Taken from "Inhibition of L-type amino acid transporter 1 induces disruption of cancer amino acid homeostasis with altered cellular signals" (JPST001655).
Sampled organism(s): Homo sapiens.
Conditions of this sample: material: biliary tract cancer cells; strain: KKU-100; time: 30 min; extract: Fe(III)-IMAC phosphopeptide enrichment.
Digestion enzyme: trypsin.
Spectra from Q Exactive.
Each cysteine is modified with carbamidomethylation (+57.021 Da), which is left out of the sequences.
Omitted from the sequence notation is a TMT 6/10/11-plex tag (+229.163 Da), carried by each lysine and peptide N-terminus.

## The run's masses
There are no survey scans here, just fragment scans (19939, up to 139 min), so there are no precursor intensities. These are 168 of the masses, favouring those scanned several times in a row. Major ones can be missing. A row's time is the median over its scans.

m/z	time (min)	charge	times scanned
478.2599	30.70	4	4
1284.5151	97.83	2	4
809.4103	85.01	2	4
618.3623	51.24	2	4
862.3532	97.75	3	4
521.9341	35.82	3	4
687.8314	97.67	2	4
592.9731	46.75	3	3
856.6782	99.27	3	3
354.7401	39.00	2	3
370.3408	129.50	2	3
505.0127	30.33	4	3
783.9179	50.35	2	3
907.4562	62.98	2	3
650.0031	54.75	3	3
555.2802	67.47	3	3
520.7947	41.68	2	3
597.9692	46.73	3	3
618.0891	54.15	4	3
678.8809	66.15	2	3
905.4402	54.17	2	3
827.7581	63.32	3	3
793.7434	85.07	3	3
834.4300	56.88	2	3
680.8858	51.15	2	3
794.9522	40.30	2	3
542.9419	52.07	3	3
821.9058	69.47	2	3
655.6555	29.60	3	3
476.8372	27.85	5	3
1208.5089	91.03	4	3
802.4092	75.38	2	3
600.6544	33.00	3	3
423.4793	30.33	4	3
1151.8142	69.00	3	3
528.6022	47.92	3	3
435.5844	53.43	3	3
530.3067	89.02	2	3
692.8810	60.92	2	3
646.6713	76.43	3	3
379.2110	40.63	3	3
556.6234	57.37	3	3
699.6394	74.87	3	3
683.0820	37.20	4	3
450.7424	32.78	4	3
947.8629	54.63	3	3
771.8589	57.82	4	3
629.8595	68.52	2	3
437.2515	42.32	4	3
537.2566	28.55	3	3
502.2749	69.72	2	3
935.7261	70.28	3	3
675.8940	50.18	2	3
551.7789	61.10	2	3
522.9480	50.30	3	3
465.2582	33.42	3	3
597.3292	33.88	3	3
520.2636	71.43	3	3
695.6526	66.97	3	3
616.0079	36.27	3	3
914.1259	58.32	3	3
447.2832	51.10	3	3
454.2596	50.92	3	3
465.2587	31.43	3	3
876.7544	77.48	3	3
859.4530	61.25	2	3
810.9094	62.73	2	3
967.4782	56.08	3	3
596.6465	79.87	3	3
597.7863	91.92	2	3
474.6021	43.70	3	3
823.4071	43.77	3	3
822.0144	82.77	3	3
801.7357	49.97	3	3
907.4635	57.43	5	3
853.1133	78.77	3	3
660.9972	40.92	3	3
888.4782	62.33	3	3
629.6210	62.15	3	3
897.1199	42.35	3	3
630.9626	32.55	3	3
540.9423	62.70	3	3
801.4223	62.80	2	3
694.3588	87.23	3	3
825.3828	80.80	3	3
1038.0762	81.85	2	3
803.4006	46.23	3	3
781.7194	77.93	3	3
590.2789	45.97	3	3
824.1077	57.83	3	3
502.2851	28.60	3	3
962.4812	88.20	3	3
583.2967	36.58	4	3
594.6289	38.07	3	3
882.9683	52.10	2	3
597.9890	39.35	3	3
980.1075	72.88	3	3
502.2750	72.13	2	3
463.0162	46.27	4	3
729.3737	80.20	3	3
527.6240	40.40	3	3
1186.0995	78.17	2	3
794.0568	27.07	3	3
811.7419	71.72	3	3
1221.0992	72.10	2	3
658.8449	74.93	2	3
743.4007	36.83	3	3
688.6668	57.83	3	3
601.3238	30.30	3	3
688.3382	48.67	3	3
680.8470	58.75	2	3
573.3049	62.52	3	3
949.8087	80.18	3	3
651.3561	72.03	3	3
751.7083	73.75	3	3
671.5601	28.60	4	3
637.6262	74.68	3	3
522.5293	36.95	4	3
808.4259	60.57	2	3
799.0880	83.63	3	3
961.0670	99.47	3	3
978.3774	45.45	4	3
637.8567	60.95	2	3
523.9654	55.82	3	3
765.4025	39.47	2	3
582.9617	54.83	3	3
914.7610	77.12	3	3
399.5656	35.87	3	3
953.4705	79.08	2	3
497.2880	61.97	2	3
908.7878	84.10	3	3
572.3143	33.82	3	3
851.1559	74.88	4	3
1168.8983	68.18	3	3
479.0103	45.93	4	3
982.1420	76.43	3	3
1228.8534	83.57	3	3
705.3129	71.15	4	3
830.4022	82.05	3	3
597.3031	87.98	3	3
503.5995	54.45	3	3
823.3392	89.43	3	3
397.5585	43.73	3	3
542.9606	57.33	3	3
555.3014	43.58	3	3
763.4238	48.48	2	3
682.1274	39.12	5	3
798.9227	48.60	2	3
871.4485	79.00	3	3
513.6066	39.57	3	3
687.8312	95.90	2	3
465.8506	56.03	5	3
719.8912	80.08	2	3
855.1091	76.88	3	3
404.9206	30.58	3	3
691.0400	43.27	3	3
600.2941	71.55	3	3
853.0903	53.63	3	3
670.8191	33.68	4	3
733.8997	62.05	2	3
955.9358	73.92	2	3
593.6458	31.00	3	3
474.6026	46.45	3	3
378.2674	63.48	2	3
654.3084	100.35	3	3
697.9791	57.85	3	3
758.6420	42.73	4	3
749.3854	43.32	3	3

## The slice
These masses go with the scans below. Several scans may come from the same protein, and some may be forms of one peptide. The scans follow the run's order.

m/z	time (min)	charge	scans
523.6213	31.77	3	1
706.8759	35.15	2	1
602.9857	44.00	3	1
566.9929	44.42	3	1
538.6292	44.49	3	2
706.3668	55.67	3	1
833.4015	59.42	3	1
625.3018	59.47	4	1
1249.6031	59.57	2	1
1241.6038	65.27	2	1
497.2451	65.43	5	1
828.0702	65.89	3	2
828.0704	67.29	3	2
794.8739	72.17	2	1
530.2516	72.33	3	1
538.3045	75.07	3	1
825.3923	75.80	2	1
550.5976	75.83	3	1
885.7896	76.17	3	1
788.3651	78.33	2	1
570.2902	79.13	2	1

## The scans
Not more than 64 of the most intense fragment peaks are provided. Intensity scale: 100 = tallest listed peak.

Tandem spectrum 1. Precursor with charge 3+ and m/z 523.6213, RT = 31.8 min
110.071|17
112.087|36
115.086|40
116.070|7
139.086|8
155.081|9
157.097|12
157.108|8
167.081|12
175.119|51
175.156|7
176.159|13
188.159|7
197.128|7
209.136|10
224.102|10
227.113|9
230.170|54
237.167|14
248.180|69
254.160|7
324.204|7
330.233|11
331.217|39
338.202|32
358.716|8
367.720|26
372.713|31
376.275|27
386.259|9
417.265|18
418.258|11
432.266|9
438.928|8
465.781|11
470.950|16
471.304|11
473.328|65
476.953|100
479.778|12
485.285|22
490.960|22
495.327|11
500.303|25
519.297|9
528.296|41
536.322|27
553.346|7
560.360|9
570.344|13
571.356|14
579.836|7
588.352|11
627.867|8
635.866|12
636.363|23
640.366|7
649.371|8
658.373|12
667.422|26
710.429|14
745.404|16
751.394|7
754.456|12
Fragment matches:
ion	m/z
imm. R-NH3	112.087
y1-H2O	157.108
y1	175.119
whole tag	230.170
b1	331.217
b4++	338.202
b5-H3PO4++	372.713
y3	418.258
b2	432.266
prec-H3PO4+++	490.960
b3	519.297
b4-NH3	658.373
y6-NH3	710.429
Peptide call: TTSRS(+79.97)PVLSRR
Estimated confidence: strong, 85%
Lower-ranked matches: TTSRSPVLS(+79.97)RR (very weak, 15%)
Protein: Mitogen-activated protein kinase kinase kinase kinase 4 (MAP4K4, O95819)

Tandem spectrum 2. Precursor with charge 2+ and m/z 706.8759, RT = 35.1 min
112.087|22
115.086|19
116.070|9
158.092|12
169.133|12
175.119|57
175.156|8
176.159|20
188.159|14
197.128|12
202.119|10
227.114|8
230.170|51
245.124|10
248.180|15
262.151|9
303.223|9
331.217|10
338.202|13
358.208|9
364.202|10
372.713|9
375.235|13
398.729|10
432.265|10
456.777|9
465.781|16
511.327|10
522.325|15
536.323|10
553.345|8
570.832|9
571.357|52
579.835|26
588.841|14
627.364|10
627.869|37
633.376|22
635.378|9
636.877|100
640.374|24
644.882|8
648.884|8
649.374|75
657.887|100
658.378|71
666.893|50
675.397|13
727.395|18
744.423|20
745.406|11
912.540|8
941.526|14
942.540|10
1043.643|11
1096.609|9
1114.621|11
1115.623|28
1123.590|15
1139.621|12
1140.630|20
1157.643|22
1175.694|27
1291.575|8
Relative to scan 1, this peptide measures about 156.10 Da lighter. Recurring here: scan 1's b1, b2 and y1. Shifted by that mass: that scan's y3 to 262.151 (y2 here).
Fragment matches:
ion	m/z
imm. R-NH3	112.087
y1-NH3	158.092
y1	175.119
whole tag	230.170
y2-NH3	245.124
y2	262.151
a1	303.223
b1	331.217
y3-NH3	358.208
b5-H3PO4++	372.713
y3	375.235
b2	432.265
y5-H2O	553.345
b9-H3PO4++	570.832
y5	571.357
y6-H3PO4	640.374
prec-H3PO4++	657.887
b4-NH3	658.378
b4	675.397
b5-H3PO4	744.423
Peptide call: TTSRS(+79.97)PVLSR
Estimated confidence: very strong, 99%
Lower-ranked matches: none
Protein: Mitogen-activated protein kinase kinase kinase kinase 4 (MAP4K4, O95819)

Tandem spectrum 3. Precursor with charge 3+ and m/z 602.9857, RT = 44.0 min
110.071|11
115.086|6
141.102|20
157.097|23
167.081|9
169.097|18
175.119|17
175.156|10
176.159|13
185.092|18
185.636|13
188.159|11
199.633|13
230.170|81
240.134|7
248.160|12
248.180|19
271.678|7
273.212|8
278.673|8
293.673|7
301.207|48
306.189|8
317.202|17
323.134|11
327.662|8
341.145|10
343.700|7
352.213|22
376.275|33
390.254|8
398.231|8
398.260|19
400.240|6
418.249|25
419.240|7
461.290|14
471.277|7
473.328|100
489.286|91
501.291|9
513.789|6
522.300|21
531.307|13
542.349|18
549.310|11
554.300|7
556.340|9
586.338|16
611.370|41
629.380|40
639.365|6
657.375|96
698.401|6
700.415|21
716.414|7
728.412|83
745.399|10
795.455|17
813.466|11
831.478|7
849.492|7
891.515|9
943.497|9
Fragment matches:
ion	m/z
internal-AP-CO	141.102
internal-PS-CO	157.097
internal-PS-H2O	167.081
internal-AP	169.097
internal-PS	185.092
whole tag	230.170
internal-APA	240.134
y3-H3PO4++	271.678
b1	317.202
y1	376.275
a2	390.254
b2-H2O	400.240
b2	418.249
a3	461.290
b3-H2O	471.277
y2	473.328
b3	489.286
y3-H3PO4	542.349
b4	586.338
y4-H3PO4	629.380
b5-H2O	639.365
b5	657.375
a6	700.415
y5-H3PO4	716.414
b6	728.412
y6-H3PO4	813.466
Peptide call: STAPAAPAPSSS(+79.97)PK
Estimated confidence: very strong, 98%
Lower-ranked matches: none
Protein: Zinc finger protein 592 (ZNF592, Q92610)

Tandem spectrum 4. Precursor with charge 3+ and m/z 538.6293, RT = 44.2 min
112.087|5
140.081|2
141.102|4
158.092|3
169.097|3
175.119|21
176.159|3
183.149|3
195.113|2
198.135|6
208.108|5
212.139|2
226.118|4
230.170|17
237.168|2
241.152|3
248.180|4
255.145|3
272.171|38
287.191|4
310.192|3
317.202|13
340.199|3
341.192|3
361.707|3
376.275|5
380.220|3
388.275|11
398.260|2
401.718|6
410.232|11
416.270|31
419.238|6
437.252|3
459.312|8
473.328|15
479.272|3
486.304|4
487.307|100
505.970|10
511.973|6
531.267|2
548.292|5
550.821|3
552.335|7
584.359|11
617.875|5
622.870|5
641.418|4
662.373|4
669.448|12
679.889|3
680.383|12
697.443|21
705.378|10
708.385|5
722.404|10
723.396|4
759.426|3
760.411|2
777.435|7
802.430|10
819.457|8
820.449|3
Fragment matches:
ion	m/z
imm. R-NH3	112.087
internal-AP-CO	141.102
y1-NH3	158.092
internal-AP	169.097
y1	175.119
internal-PP	195.113
internal-PQ	226.118
whole tag	230.170
y2-NH3	255.145
y2	272.171
b1	317.202
y3-H3PO4	341.192
y6-H3PO4++	361.707
a2	388.275
b2-H2O	398.260
y7-H3PO4++	410.232
b2	416.270
a3	459.312
internal-PPQR	479.272
b3	487.307
prec-H3PO4+++	505.970
y10-H3PO4++	550.821
b4	584.359
b10-H3PO4++	622.870
a5	669.448
b5	697.443
y6-H3PO4	722.404
y7-H3PO4	819.457
Peptide call: SVAPLPPQRS(+79.97)PR
Estimated confidence: very strong, 99%
Lower-ranked matches: none
Protein: Rhotekin (RTKN, Q9BST9)

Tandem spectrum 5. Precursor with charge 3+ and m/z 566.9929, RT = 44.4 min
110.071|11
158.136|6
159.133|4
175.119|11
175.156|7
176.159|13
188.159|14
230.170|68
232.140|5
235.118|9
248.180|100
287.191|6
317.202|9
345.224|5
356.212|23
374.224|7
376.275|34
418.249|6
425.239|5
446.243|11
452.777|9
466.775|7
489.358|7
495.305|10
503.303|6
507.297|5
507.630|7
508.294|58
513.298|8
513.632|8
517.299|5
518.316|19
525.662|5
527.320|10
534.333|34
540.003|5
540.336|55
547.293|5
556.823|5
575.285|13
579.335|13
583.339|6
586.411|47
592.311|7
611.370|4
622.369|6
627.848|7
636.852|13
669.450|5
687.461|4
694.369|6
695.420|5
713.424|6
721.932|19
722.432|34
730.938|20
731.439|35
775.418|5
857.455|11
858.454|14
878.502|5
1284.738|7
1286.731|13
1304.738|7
Fragment matches:
ion	m/z
whole tag	230.170
b1	317.202
y1	376.275
a2	418.249
b2	446.243
b4++	466.775
y2	489.358
b5-H3PO4++	508.294
prec-H3PO4+++	534.333
a3	547.293
b6-H3PO4++	556.823
b3	575.285
y3	586.411
y4-H3PO4	669.450
Peptide call: SEEKT(+79.97)PIK
Estimated confidence: very strong, 99%
Lower-ranked matches: none
Protein: Double-stranded RNA-binding protein Staufen homolog 1 (STAU1, O95793)

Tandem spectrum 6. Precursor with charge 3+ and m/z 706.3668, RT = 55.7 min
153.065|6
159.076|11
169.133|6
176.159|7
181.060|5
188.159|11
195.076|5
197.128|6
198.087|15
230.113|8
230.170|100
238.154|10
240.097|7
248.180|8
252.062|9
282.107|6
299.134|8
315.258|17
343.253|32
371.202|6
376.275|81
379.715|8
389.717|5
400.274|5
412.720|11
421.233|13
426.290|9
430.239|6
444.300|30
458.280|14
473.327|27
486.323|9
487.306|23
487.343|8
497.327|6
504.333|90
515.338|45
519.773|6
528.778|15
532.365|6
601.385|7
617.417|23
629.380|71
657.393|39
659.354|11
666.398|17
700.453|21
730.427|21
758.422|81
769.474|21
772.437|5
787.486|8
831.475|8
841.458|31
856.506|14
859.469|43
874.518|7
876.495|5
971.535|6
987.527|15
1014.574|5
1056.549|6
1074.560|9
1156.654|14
Fragment matches:
ion	m/z
internal-SA	159.076
internal-TQ	230.113
whole tag	230.170
a1	315.258
b1	343.253
y1	376.275
b2-H2O	426.290
b2	444.300
y2-H2O	486.323
y2-NH3	487.306
a3	487.343
b3-H2O	497.327
y2	504.333
b3	515.338
a4	601.385
y3	617.417
b4	629.380
y4-H3PO4	700.453
a5	730.427
b5	758.422
y5-H3PO4	787.486
a6	831.475
b6-H2O	841.458
b6	859.469
y6-H3PO4	874.518
b7	987.527
b8-H2O	1056.549
b8	1074.560
Peptide call: LTANETQSASST(+79.97)LQK
Estimated confidence: moderate, 70%
Lower-ranked matches: LTANETQSASS(+79.97)TLQK (very weak, 20%); LTANETQSAS(+79.97)STLQK (very weak, 10%)
Protein: a variant or close relative of Mitogen-activated protein kinase kinase kinase kinase 4 (MAP4K4, O95819)

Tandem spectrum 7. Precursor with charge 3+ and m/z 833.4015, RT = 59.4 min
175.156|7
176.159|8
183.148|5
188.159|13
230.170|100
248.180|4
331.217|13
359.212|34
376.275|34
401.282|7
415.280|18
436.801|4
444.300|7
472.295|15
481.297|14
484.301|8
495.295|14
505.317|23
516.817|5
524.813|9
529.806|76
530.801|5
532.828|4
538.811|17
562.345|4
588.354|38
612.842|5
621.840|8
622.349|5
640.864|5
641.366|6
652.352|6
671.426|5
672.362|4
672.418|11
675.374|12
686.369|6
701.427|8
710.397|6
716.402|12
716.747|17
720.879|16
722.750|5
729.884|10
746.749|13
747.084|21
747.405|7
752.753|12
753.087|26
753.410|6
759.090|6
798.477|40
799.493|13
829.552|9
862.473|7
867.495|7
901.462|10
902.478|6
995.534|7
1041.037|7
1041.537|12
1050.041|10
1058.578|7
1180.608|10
Fragment matches:
ion	m/z
whole tag	230.170
a1	331.217
b1	359.212
y1	376.275
b3++	415.280
a2	444.300
b2	472.295
b4++	495.295
y2	505.317
b5-H3PO4++	529.806
y3-CH4SO	588.354
y3	652.352
b8-H3PO4++	686.369
b3	829.552
Peptide call: EIKCS(+79.97)PSES(+79.97)PLM(+15.99)EK
Estimated confidence: strong, 85%
Lower-ranked matches: EIKCSPS(+79.97)ES(+79.97)PLM(+15.99)EK (very weak, 15%)
Protein: Sodium-dependent phosphate transporter 1 (SLC20A1, Q8WUM9)

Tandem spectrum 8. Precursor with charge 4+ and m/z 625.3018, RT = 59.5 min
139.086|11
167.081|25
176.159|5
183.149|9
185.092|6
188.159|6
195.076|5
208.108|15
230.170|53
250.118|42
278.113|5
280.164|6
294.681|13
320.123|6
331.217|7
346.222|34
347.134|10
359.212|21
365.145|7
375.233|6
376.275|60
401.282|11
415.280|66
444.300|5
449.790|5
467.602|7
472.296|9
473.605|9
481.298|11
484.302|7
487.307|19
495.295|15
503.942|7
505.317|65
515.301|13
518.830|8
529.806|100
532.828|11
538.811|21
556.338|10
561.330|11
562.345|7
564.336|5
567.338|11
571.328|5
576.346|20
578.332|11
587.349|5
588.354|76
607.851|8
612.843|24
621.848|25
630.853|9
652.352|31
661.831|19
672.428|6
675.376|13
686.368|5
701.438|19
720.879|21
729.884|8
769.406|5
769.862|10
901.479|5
Same neutral mass as scan 7, in a different charge state and at about the same time. The peaks in common include scan 7's b1, b2, b3++, b4++, y1, y2 and y3.
Fragment matches:
ion	m/z
internal-PS-H2O	167.081
internal-PS	185.092
whole tag	230.170
a1	331.217
b1	359.212
y1	376.275
b3++	415.280
a2	444.300
b2	472.296
y2-H2O	487.307
b4++	495.295
y2	505.317
b5-H3PO4++	529.806
b6-H3PO4++	578.332
y3-CH4SO	588.354
b7-H3PO4++	621.848
y3	652.352
b7-H2O++	661.831
b8-H3PO4++	686.368
y4-CH4SO	701.438
b9-H3PO4++	769.862
Peptide call: EIKCS(+79.97)PSES(+79.97)PLM(+15.99)EK
Estimated confidence: strong, 85%
Lower-ranked matches: EIKCSPS(+79.97)ES(+79.97)PLM(+15.99)EK (very weak, 5%); EIKCS(+79.97)PS(+79.97)ESPLM(+15.99)EK (very weak, 5%)
Protein: Sodium-dependent phosphate transporter 1 (SLC20A1, Q8WUM9)

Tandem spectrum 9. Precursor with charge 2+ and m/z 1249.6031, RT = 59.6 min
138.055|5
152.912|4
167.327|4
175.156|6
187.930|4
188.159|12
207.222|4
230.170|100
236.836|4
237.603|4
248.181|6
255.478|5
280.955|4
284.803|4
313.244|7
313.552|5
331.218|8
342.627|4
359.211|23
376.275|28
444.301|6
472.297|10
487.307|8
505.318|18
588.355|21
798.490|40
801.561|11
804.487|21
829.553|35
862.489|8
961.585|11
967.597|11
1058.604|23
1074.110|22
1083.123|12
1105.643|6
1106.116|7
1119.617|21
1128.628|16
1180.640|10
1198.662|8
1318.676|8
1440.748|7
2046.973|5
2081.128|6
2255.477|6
The same neutral mass as scan 7, at another charge and at about the same time. The peaks in common include that scan's b1, b2, b3, y1 and y2.
Fragment matches:
ion	m/z
whole tag	230.170
a1	331.218
b1	359.211
y1	376.275
a2	444.301
b2	472.297
y2-H2O	487.307
y2	505.318
y3-CH4SO	588.355
y5-CH4SO	798.490
a3	801.561
b3	829.553
y5	862.489
b5-H3PO4	1058.604
Peptide call: EIKCS(+79.97)PSES(+79.97)PLM(+15.99)EK
Estimated confidence: moderate, 65%
Lower-ranked matches: EIKCS(+79.97)PS(+79.97)ESPLM(+15.99)EK (very weak, 20%); EIKCSPS(+79.97)ES(+79.97)PLM(+15.99)EK (very weak, 15%)
Protein: Sodium-dependent phosphate transporter 1 (SLC20A1, Q8WUM9)

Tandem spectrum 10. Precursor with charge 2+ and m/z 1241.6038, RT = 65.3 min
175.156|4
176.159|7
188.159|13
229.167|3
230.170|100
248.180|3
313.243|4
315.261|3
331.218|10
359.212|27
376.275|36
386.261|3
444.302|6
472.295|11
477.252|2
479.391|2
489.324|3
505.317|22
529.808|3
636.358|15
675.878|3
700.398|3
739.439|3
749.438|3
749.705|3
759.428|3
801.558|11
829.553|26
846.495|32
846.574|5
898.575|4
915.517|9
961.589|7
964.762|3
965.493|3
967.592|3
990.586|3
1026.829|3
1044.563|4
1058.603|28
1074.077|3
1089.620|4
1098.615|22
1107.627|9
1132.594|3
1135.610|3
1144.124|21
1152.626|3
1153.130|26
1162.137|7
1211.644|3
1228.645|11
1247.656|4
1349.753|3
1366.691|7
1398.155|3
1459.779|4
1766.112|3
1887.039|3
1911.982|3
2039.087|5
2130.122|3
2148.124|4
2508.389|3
Compared with scan 8, this peptide measures about 15.99 Da lighter. Recurring here: that scan's b1, b2, y1 and y2. Shifted by that mass: scan 8's y3 to 636.358.
Fragment matches:
ion	m/z
whole tag	230.170
a1	331.218
b1	359.212
y1	376.275
a2	444.302
b2	472.295
y2	505.317
y3	636.358
y4	749.438
a3	801.558
b3	829.553
y5	846.495
y6-H3PO4	915.517
y7-H3PO4	1044.563
b5-H3PO4	1058.603
y9-H3PO4	1228.645
Peptide call: EIKCS(+79.97)PSES(+79.97)PLMEK
Estimated confidence: very strong, 98%
Lower-ranked matches: none
Protein: Sodium-dependent phosphate transporter 1 (SLC20A1, Q8WUM9)

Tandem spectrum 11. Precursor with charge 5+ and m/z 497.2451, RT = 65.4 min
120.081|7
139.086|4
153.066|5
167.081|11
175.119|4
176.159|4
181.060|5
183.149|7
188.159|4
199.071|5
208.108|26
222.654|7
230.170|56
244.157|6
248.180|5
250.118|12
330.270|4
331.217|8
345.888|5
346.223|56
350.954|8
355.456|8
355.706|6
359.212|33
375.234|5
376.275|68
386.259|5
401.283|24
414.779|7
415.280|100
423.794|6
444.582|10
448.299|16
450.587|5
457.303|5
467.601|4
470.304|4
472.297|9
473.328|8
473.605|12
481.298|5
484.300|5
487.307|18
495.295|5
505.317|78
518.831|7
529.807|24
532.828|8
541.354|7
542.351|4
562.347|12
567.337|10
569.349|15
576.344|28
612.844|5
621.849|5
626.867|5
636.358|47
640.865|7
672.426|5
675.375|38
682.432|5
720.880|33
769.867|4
The same neutral mass as scan 10, at another charge and at about the same time. The peaks in common include that scan's b1, b2, y1, y2 and y3.
Fragment matches:
ion	m/z
whole tag	230.170
y2-H2O++	244.157
a1	331.217
b1	359.212
y1	376.275
b3++	415.280
b2	472.297
y2-H2O	487.307
b4++	495.295
y2	505.317
b5-H3PO4++	529.807
b7-H3PO4++	621.849
y3	636.358
b9-H3PO4++	769.867
Peptide call: EIKCS(+79.97)PSES(+79.97)PLMEK
Estimated confidence: strong, 90%
Lower-ranked matches: none
Protein: Sodium-dependent phosphate transporter 1 (SLC20A1, Q8WUM9)

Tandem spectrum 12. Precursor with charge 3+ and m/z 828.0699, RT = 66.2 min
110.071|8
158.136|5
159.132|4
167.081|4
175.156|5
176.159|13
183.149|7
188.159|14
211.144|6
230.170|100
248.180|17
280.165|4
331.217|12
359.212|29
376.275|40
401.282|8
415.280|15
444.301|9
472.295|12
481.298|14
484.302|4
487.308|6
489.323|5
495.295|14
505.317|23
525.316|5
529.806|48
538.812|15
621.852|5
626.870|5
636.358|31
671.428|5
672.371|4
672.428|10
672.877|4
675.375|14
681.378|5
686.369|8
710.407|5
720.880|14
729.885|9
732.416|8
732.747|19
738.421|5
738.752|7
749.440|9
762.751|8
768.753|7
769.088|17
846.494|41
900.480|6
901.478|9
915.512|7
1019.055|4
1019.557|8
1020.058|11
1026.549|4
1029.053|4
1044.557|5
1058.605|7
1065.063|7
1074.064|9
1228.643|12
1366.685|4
Same neutral mass as scan 11, in a different charge state. Shared peaks include scan 11's b1, b2, b3++, b4++, y1, y2 and y3.
Fragment matches:
ion	m/z
internal-PL-CO	183.149
internal-PL	211.144
whole tag	230.170
a1	331.217
b1	359.212
y1	376.275
b3++	415.280
a2	444.301
b2	472.295
y2-H2O	487.308
b4++	495.295
y2	505.317
b5-H3PO4++	529.806
b7-H3PO4++	621.852
y3	636.358
b8-H3PO4++	686.369
y4-NH3	732.416
y4	749.440
y5	846.494
y6-H3PO4	915.512
y7-H3PO4	1044.557
b5-H3PO4	1058.605
y9-H3PO4	1228.643
Peptide call: EIKCS(+79.97)PSES(+79.97)PLMEK
Estimated confidence: strong, 95%
Lower-ranked matches: none
Protein: Sodium-dependent phosphate transporter 1 (SLC20A1, Q8WUM9)

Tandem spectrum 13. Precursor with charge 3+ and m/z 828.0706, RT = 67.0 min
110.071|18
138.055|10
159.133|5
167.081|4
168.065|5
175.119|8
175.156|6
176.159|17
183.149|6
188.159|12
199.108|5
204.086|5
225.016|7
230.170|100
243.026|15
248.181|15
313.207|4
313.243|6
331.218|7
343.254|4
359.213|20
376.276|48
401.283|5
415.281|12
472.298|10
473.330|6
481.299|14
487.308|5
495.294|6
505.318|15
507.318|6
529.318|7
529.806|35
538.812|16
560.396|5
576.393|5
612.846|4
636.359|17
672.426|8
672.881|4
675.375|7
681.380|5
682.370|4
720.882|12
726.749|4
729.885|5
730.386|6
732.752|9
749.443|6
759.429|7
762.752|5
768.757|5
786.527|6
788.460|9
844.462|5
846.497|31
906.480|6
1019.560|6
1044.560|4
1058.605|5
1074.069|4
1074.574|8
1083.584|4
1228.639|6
Same neutral mass as scan 11, at another charge, but 2 min later. Shared peaks include that scan's b1, b2, b3++, b4++, y1, y2 and y3.
Fragment matches:
ion	m/z
whole tag	230.170
a1	331.218
b1	359.213
y1	376.276
b3++	415.281
b2	472.298
y2-H2O	487.308
b4++	495.294
y2	505.318
b5-H3PO4++	529.806
y3	636.359
y4	749.443
y5	846.497
y7-H3PO4	1044.560
b5-H3PO4	1058.605
y9-H3PO4	1228.639
Peptide call: EIKCS(+79.97)PSES(+79.97)PLMEK
Estimated confidence: moderate, 80%
Lower-ranked matches: EIKCS(+79.97)PS(+79.97)ESPLMEK (very weak, 15%)
Protein: Sodium-dependent phosphate transporter 1 (SLC20A1, Q8WUM9)

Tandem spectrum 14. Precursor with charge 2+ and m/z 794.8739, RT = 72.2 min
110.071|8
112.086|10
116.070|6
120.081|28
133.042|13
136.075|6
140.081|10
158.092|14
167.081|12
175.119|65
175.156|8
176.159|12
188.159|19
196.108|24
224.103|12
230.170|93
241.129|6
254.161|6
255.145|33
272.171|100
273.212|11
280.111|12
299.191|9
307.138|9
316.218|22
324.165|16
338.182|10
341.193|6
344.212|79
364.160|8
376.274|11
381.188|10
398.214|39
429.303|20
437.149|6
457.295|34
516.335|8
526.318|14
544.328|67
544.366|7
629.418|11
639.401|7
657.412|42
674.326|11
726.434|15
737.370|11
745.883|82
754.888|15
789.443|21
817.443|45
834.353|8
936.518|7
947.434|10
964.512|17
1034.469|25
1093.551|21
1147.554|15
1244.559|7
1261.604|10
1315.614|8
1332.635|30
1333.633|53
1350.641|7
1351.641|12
Fragment matches:
ion	m/z
imm. R-NH3	112.086
imm. F	120.081
imm. C(cam)	133.042
y1-NH3	158.092
y1	175.119
whole tag	230.170
y2-H2O	254.161
y2-NH3	255.145
y2	272.171
a1	316.218
y3-H3PO4	341.193
b1	344.212
y4-H3PO4	398.214
a2	429.303
internal-CFE	437.149
b2	457.295
a3	516.335
b3-H2O	526.318
b3	544.328
a4	629.418
b4-H2O	639.401
b4	657.412
y6-H3PO4	674.326
prec-H3PO4++	745.883
a5	789.443
b5	817.443
y7-H3PO4	834.353
a6	936.518
y8-H3PO4	947.434
b6	964.512
y9-H3PO4	1034.469
b7	1093.551
y10-H3PO4	1147.554
Peptide call: NLSLCFEGS(+79.97)PR
Estimated confidence: very strong, 99%
Lower-ranked matches: none
Protein: Calmin (CLMN, Q96JQ2)

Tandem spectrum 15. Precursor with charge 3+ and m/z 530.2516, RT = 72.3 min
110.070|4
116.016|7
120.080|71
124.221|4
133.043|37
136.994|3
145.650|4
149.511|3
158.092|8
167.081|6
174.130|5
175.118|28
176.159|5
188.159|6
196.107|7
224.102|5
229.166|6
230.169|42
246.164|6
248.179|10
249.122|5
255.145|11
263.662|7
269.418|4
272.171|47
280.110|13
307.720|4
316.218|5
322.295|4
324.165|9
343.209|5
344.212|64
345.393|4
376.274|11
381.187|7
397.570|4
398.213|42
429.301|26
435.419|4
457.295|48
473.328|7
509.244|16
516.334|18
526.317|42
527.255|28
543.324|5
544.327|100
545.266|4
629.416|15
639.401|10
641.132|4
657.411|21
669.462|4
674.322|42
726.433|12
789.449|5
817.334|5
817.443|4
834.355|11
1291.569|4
The same neutral mass as scan 14, in a different charge state and at about the same time. Recurring here: scan 14's b1, b2, b3, b4, b5, y1 and y2.
Fragment matches:
ion	m/z
imm. F	120.080
imm. C(cam)	133.043
y1-NH3	158.092
y1	175.118
whole tag	230.169
y2-NH3	255.145
y2	272.171
a1	316.218
b1	344.212
y4-H3PO4	398.213
a2	429.301
b2	457.295
a3	516.334
b3-H2O	526.317
y5-H3PO4	527.255
b3	544.327
a4	629.416
b4-H2O	639.401
b4	657.411
y6-H3PO4	674.322
a5	789.449
b5	817.443
y7-H3PO4	834.355
Peptide call: NLSLCFEGS(+79.97)PR
Estimated confidence: very strong, 99%
Lower-ranked matches: none
Protein: Calmin (CLMN, Q96JQ2)

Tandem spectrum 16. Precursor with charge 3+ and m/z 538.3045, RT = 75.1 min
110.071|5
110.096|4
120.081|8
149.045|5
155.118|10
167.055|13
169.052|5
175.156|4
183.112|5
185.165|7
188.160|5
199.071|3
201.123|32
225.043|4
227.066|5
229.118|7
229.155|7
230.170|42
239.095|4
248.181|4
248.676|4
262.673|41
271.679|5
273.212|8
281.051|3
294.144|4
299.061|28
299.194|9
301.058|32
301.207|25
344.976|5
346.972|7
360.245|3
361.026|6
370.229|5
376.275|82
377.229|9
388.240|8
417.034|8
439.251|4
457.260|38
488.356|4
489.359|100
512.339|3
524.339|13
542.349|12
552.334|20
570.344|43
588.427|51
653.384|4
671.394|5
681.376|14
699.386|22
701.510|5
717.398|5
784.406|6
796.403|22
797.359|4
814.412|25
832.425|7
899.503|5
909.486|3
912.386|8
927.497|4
Fragment matches:
ion	m/z
internal-DL-CO	201.123
internal-DL	229.118
whole tag	230.170
a1	273.212
b1	301.207
a2	360.245
b2-H2O	370.229
y1	376.275
b2	388.240
b3-H3PO4	457.260
y2	489.359
b4-H3PO4	570.344
y3	588.427
b5-H3PO4	699.386
y4	701.510
b5	797.359
b6-H3PO4	814.412
b6	912.386
b7-H3PO4	927.497
Peptide call: ASS(+79.97)LEDLVLK
Estimated confidence: strong, 95%
Lower-ranked matches: none
Protein: Superkiller complex protein 2 (SKIC2, Q15477)

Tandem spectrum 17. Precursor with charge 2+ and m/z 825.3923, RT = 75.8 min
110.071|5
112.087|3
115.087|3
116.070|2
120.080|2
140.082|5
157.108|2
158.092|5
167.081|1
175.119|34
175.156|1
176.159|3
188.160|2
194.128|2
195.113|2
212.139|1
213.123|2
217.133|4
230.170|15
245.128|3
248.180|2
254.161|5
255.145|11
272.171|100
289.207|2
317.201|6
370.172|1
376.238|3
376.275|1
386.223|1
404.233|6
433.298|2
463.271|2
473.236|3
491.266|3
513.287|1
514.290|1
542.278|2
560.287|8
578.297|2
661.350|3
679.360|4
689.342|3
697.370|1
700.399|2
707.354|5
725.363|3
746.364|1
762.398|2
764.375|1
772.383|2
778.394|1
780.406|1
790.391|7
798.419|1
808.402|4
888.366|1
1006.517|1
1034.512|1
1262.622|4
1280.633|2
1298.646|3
Fragment matches:
ion	m/z
imm. R-NH3	112.087
imm. F	120.080
y1-H2O	157.108
y1-NH3	158.092
y1	175.119
internal-PF-CO	217.133
whole tag	230.170
internal-PF	245.128
y2-H2O	254.161
y2-NH3	255.145
y2	272.171
a1	289.207
b1	317.201
y3-NH3	370.172
a2	376.238
b2-H2O	386.223
b2	404.233
a3	463.271
internal-PFID	473.236
b3	491.266
b4-H2O	560.287
b4	578.297
a5	697.370
b5-H2O	707.354
b5	725.363
b6-H3PO4	808.402
b6-H2O	888.366
b10-H3PO4	1280.633
Peptide call: SSSSFT(+79.97)PFIDPR
Estimated confidence: very strong, 98%
Lower-ranked matches: none
Protein: Mitogen-activated protein kinase kinase kinase kinase 4 (MAP4K4, O95819)

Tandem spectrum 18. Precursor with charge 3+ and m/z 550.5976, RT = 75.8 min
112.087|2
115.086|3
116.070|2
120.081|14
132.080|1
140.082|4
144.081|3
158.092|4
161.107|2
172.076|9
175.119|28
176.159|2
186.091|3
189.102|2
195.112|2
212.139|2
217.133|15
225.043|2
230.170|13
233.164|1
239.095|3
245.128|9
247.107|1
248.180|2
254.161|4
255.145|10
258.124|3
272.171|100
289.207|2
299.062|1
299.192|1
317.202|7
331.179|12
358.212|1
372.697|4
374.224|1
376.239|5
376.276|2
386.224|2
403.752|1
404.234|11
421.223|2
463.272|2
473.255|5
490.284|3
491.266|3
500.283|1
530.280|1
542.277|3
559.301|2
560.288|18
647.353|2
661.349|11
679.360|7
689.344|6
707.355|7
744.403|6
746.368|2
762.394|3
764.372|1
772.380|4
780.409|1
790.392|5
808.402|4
Same neutral mass as scan 17, in a different charge state and at about the same time. Recurring here: scan 17's b1, b2, b3, y1 and y2.
Fragment matches:
ion	m/z
imm. R-NH3	112.087
imm. F	120.081
y1-NH3	158.092
y1	175.119
internal-PF-CO	217.133
whole tag	230.170
internal-PF	245.128
y2-H2O	254.161
y2-NH3	255.145
y2	272.171
a1	289.207
b1	317.202
internal-PFI	358.212
a2	376.239
b2-H2O	386.224
b2	404.234
a3	463.272
b3-H2O	473.255
b3	491.266
y4	500.283
b4-H2O	560.288
y5	647.353
b5-H2O	707.355
y6	744.403
b6-H3PO4	808.402
Peptide call: SSSSFT(+79.97)PFIDPR
Estimated confidence: weak, 55%
Lower-ranked matches: SSSS(+79.97)FTPFIDPR (weak, 40%)
Protein: Mitogen-activated protein kinase kinase kinase kinase 4 (MAP4K4, O95819)

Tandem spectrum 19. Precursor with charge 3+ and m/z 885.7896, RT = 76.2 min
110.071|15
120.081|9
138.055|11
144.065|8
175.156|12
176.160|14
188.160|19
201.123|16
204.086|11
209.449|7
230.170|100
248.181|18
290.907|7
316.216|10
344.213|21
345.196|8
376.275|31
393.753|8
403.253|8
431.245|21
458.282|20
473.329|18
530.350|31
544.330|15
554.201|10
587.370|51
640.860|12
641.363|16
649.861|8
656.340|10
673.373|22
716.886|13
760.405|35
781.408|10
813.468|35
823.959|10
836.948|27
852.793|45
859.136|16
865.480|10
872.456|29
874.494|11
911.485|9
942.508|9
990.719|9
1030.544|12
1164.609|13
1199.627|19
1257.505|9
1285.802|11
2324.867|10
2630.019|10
Fragment matches: none made
Peptide call: no confident match

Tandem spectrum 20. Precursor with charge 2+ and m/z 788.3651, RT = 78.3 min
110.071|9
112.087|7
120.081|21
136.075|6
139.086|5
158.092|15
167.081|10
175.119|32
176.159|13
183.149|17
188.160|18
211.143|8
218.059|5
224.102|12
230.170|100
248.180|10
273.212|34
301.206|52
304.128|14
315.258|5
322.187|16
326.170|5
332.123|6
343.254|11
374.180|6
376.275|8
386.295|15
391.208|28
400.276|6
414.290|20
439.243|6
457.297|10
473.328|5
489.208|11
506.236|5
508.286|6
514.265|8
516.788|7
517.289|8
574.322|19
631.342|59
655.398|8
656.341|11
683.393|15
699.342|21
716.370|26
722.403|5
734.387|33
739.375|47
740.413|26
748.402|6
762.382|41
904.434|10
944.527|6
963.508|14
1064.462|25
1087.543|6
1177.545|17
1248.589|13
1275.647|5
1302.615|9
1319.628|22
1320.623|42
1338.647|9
Fragment matches:
ion	m/z
imm. R-NH3	112.087
imm. F	120.081
y1-NH3	158.092
y1	175.119
internal-PL-CO	183.149
internal-PL	211.143
internal-CG	218.059
whole tag	230.170
a1	273.212
b1	301.206
y2	322.187
internal-PLD	326.170
a2	386.295
y3-H3PO4	391.208
b2	414.290
y4-H3PO4	506.236
b3	574.322
b4	631.342
y6-H3PO4	716.370
a5	734.387
prec-H3PO4++	739.375
b5	762.382
y8-H3PO4	904.434
y9-H3PO4	1064.462
b8	1087.543
y10-H3PO4	1177.545
Peptide call: AICGMPLDS(+79.97)FR
Estimated confidence: very strong, 99%
Lower-ranked matches: none
Protein: Sodium-dependent phosphate transporter 1 (SLC20A1, Q8WUM9)

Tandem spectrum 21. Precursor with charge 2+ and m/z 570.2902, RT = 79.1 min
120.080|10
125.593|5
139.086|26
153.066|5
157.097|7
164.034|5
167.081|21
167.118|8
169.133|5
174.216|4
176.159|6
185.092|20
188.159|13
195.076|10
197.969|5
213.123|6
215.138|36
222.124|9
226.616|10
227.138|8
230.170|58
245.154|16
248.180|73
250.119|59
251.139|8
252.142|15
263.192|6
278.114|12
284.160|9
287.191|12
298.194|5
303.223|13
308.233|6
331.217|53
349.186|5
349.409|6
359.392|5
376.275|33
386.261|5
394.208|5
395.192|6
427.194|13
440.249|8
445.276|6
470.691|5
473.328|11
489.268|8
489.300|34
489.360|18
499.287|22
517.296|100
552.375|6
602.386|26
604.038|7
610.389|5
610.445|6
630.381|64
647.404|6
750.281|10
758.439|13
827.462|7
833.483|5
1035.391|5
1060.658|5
Fragment matches:
ion	m/z
y2	215.138
whole tag	230.170
y3-H3PO4	284.160
a1	303.223
b1	331.217
a2	489.300
b2-H2O	499.287
b2	517.296
a3	602.386
b3	630.381
b4	758.439
b5-H3PO4	827.462
Peptide call: TWLQS(+79.97)PV
Estimated confidence: very strong, 99%
Lower-ranked matches: none
Protein: Rhotekin (RTKN, Q9BST9)

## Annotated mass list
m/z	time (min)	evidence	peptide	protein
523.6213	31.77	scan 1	TTSRS(+79.97)PVLSRR (site uncertain)	MAP4K4
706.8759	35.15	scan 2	TTSRS(+79.97)PVLSR	MAP4K4
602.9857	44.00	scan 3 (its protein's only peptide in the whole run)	STAPAAPAPSSS(+79.97)PK	ZNF592 (rests on one peptide)
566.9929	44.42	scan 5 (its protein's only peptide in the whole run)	SEEKT(+79.97)PIK	STAU1 (rests on one peptide)
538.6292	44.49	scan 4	SVAPLPPQRS(+79.97)PR	RTKN
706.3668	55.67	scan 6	LTANETQSASST(+79.97)LQK (site uncertain)	a variant or close relative of MAP4K4
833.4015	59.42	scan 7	EIKCS(+79.97)PSES(+79.97)PLM(+15.99)EK (site uncertain)	SLC20A1
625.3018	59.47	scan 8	EIKCS(+79.97)PSES(+79.97)PLM(+15.99)EK (site uncertain)	SLC20A1
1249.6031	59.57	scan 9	EIKCS(+79.97)PSES(+79.97)PLM(+15.99)EK (site uncertain)	SLC20A1
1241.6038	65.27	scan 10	EIKCS(+79.97)PSES(+79.97)PLMEK	SLC20A1
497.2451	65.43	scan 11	EIKCS(+79.97)PSES(+79.97)PLMEK	SLC20A1
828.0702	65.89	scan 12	EIKCS(+79.97)PSES(+79.97)PLMEK	SLC20A1
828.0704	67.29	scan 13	EIKCS(+79.97)PSES(+79.97)PLMEK (site uncertain)	SLC20A1
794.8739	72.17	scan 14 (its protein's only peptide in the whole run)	NLSLCFEGS(+79.97)PR	CLMN (rests on one peptide)
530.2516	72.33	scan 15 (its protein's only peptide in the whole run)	NLSLCFEGS(+79.97)PR	CLMN (rests on one peptide)
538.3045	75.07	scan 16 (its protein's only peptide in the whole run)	ASS(+79.97)LEDLVLK	SKIC2 (rests on one peptide)
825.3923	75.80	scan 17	SSSSFT(+79.97)PFIDPR	MAP4K4
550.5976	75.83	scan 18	SSSSFT(+79.97)PFIDPR (site uncertain)	MAP4K4
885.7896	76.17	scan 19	unknown	-
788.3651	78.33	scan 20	AICGMPLDS(+79.97)FR	SLC20A1
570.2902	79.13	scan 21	TWLQS(+79.97)PV	RTKN

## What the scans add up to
- Scans 1, 2, 6, 17 and 18: 4 peptides of Mitogen-activated protein kinase kinase kinase kinase 4 (MAP4K4, O95819) or of its close relatives.
- Scans 4 and 21: 2 peptides of Rhotekin (RTKN, Q9BST9). These scans cover residues 534-545 and 557-563 of its 563 residues.
- Scans 7, 8, 9, 10, 11, 12, 13 and 20: 2 peptides of Sodium-dependent phosphate transporter 1 (SLC20A1, Q8WUM9). These scans cover residues 261-274 and 424-434 of its 679 residues.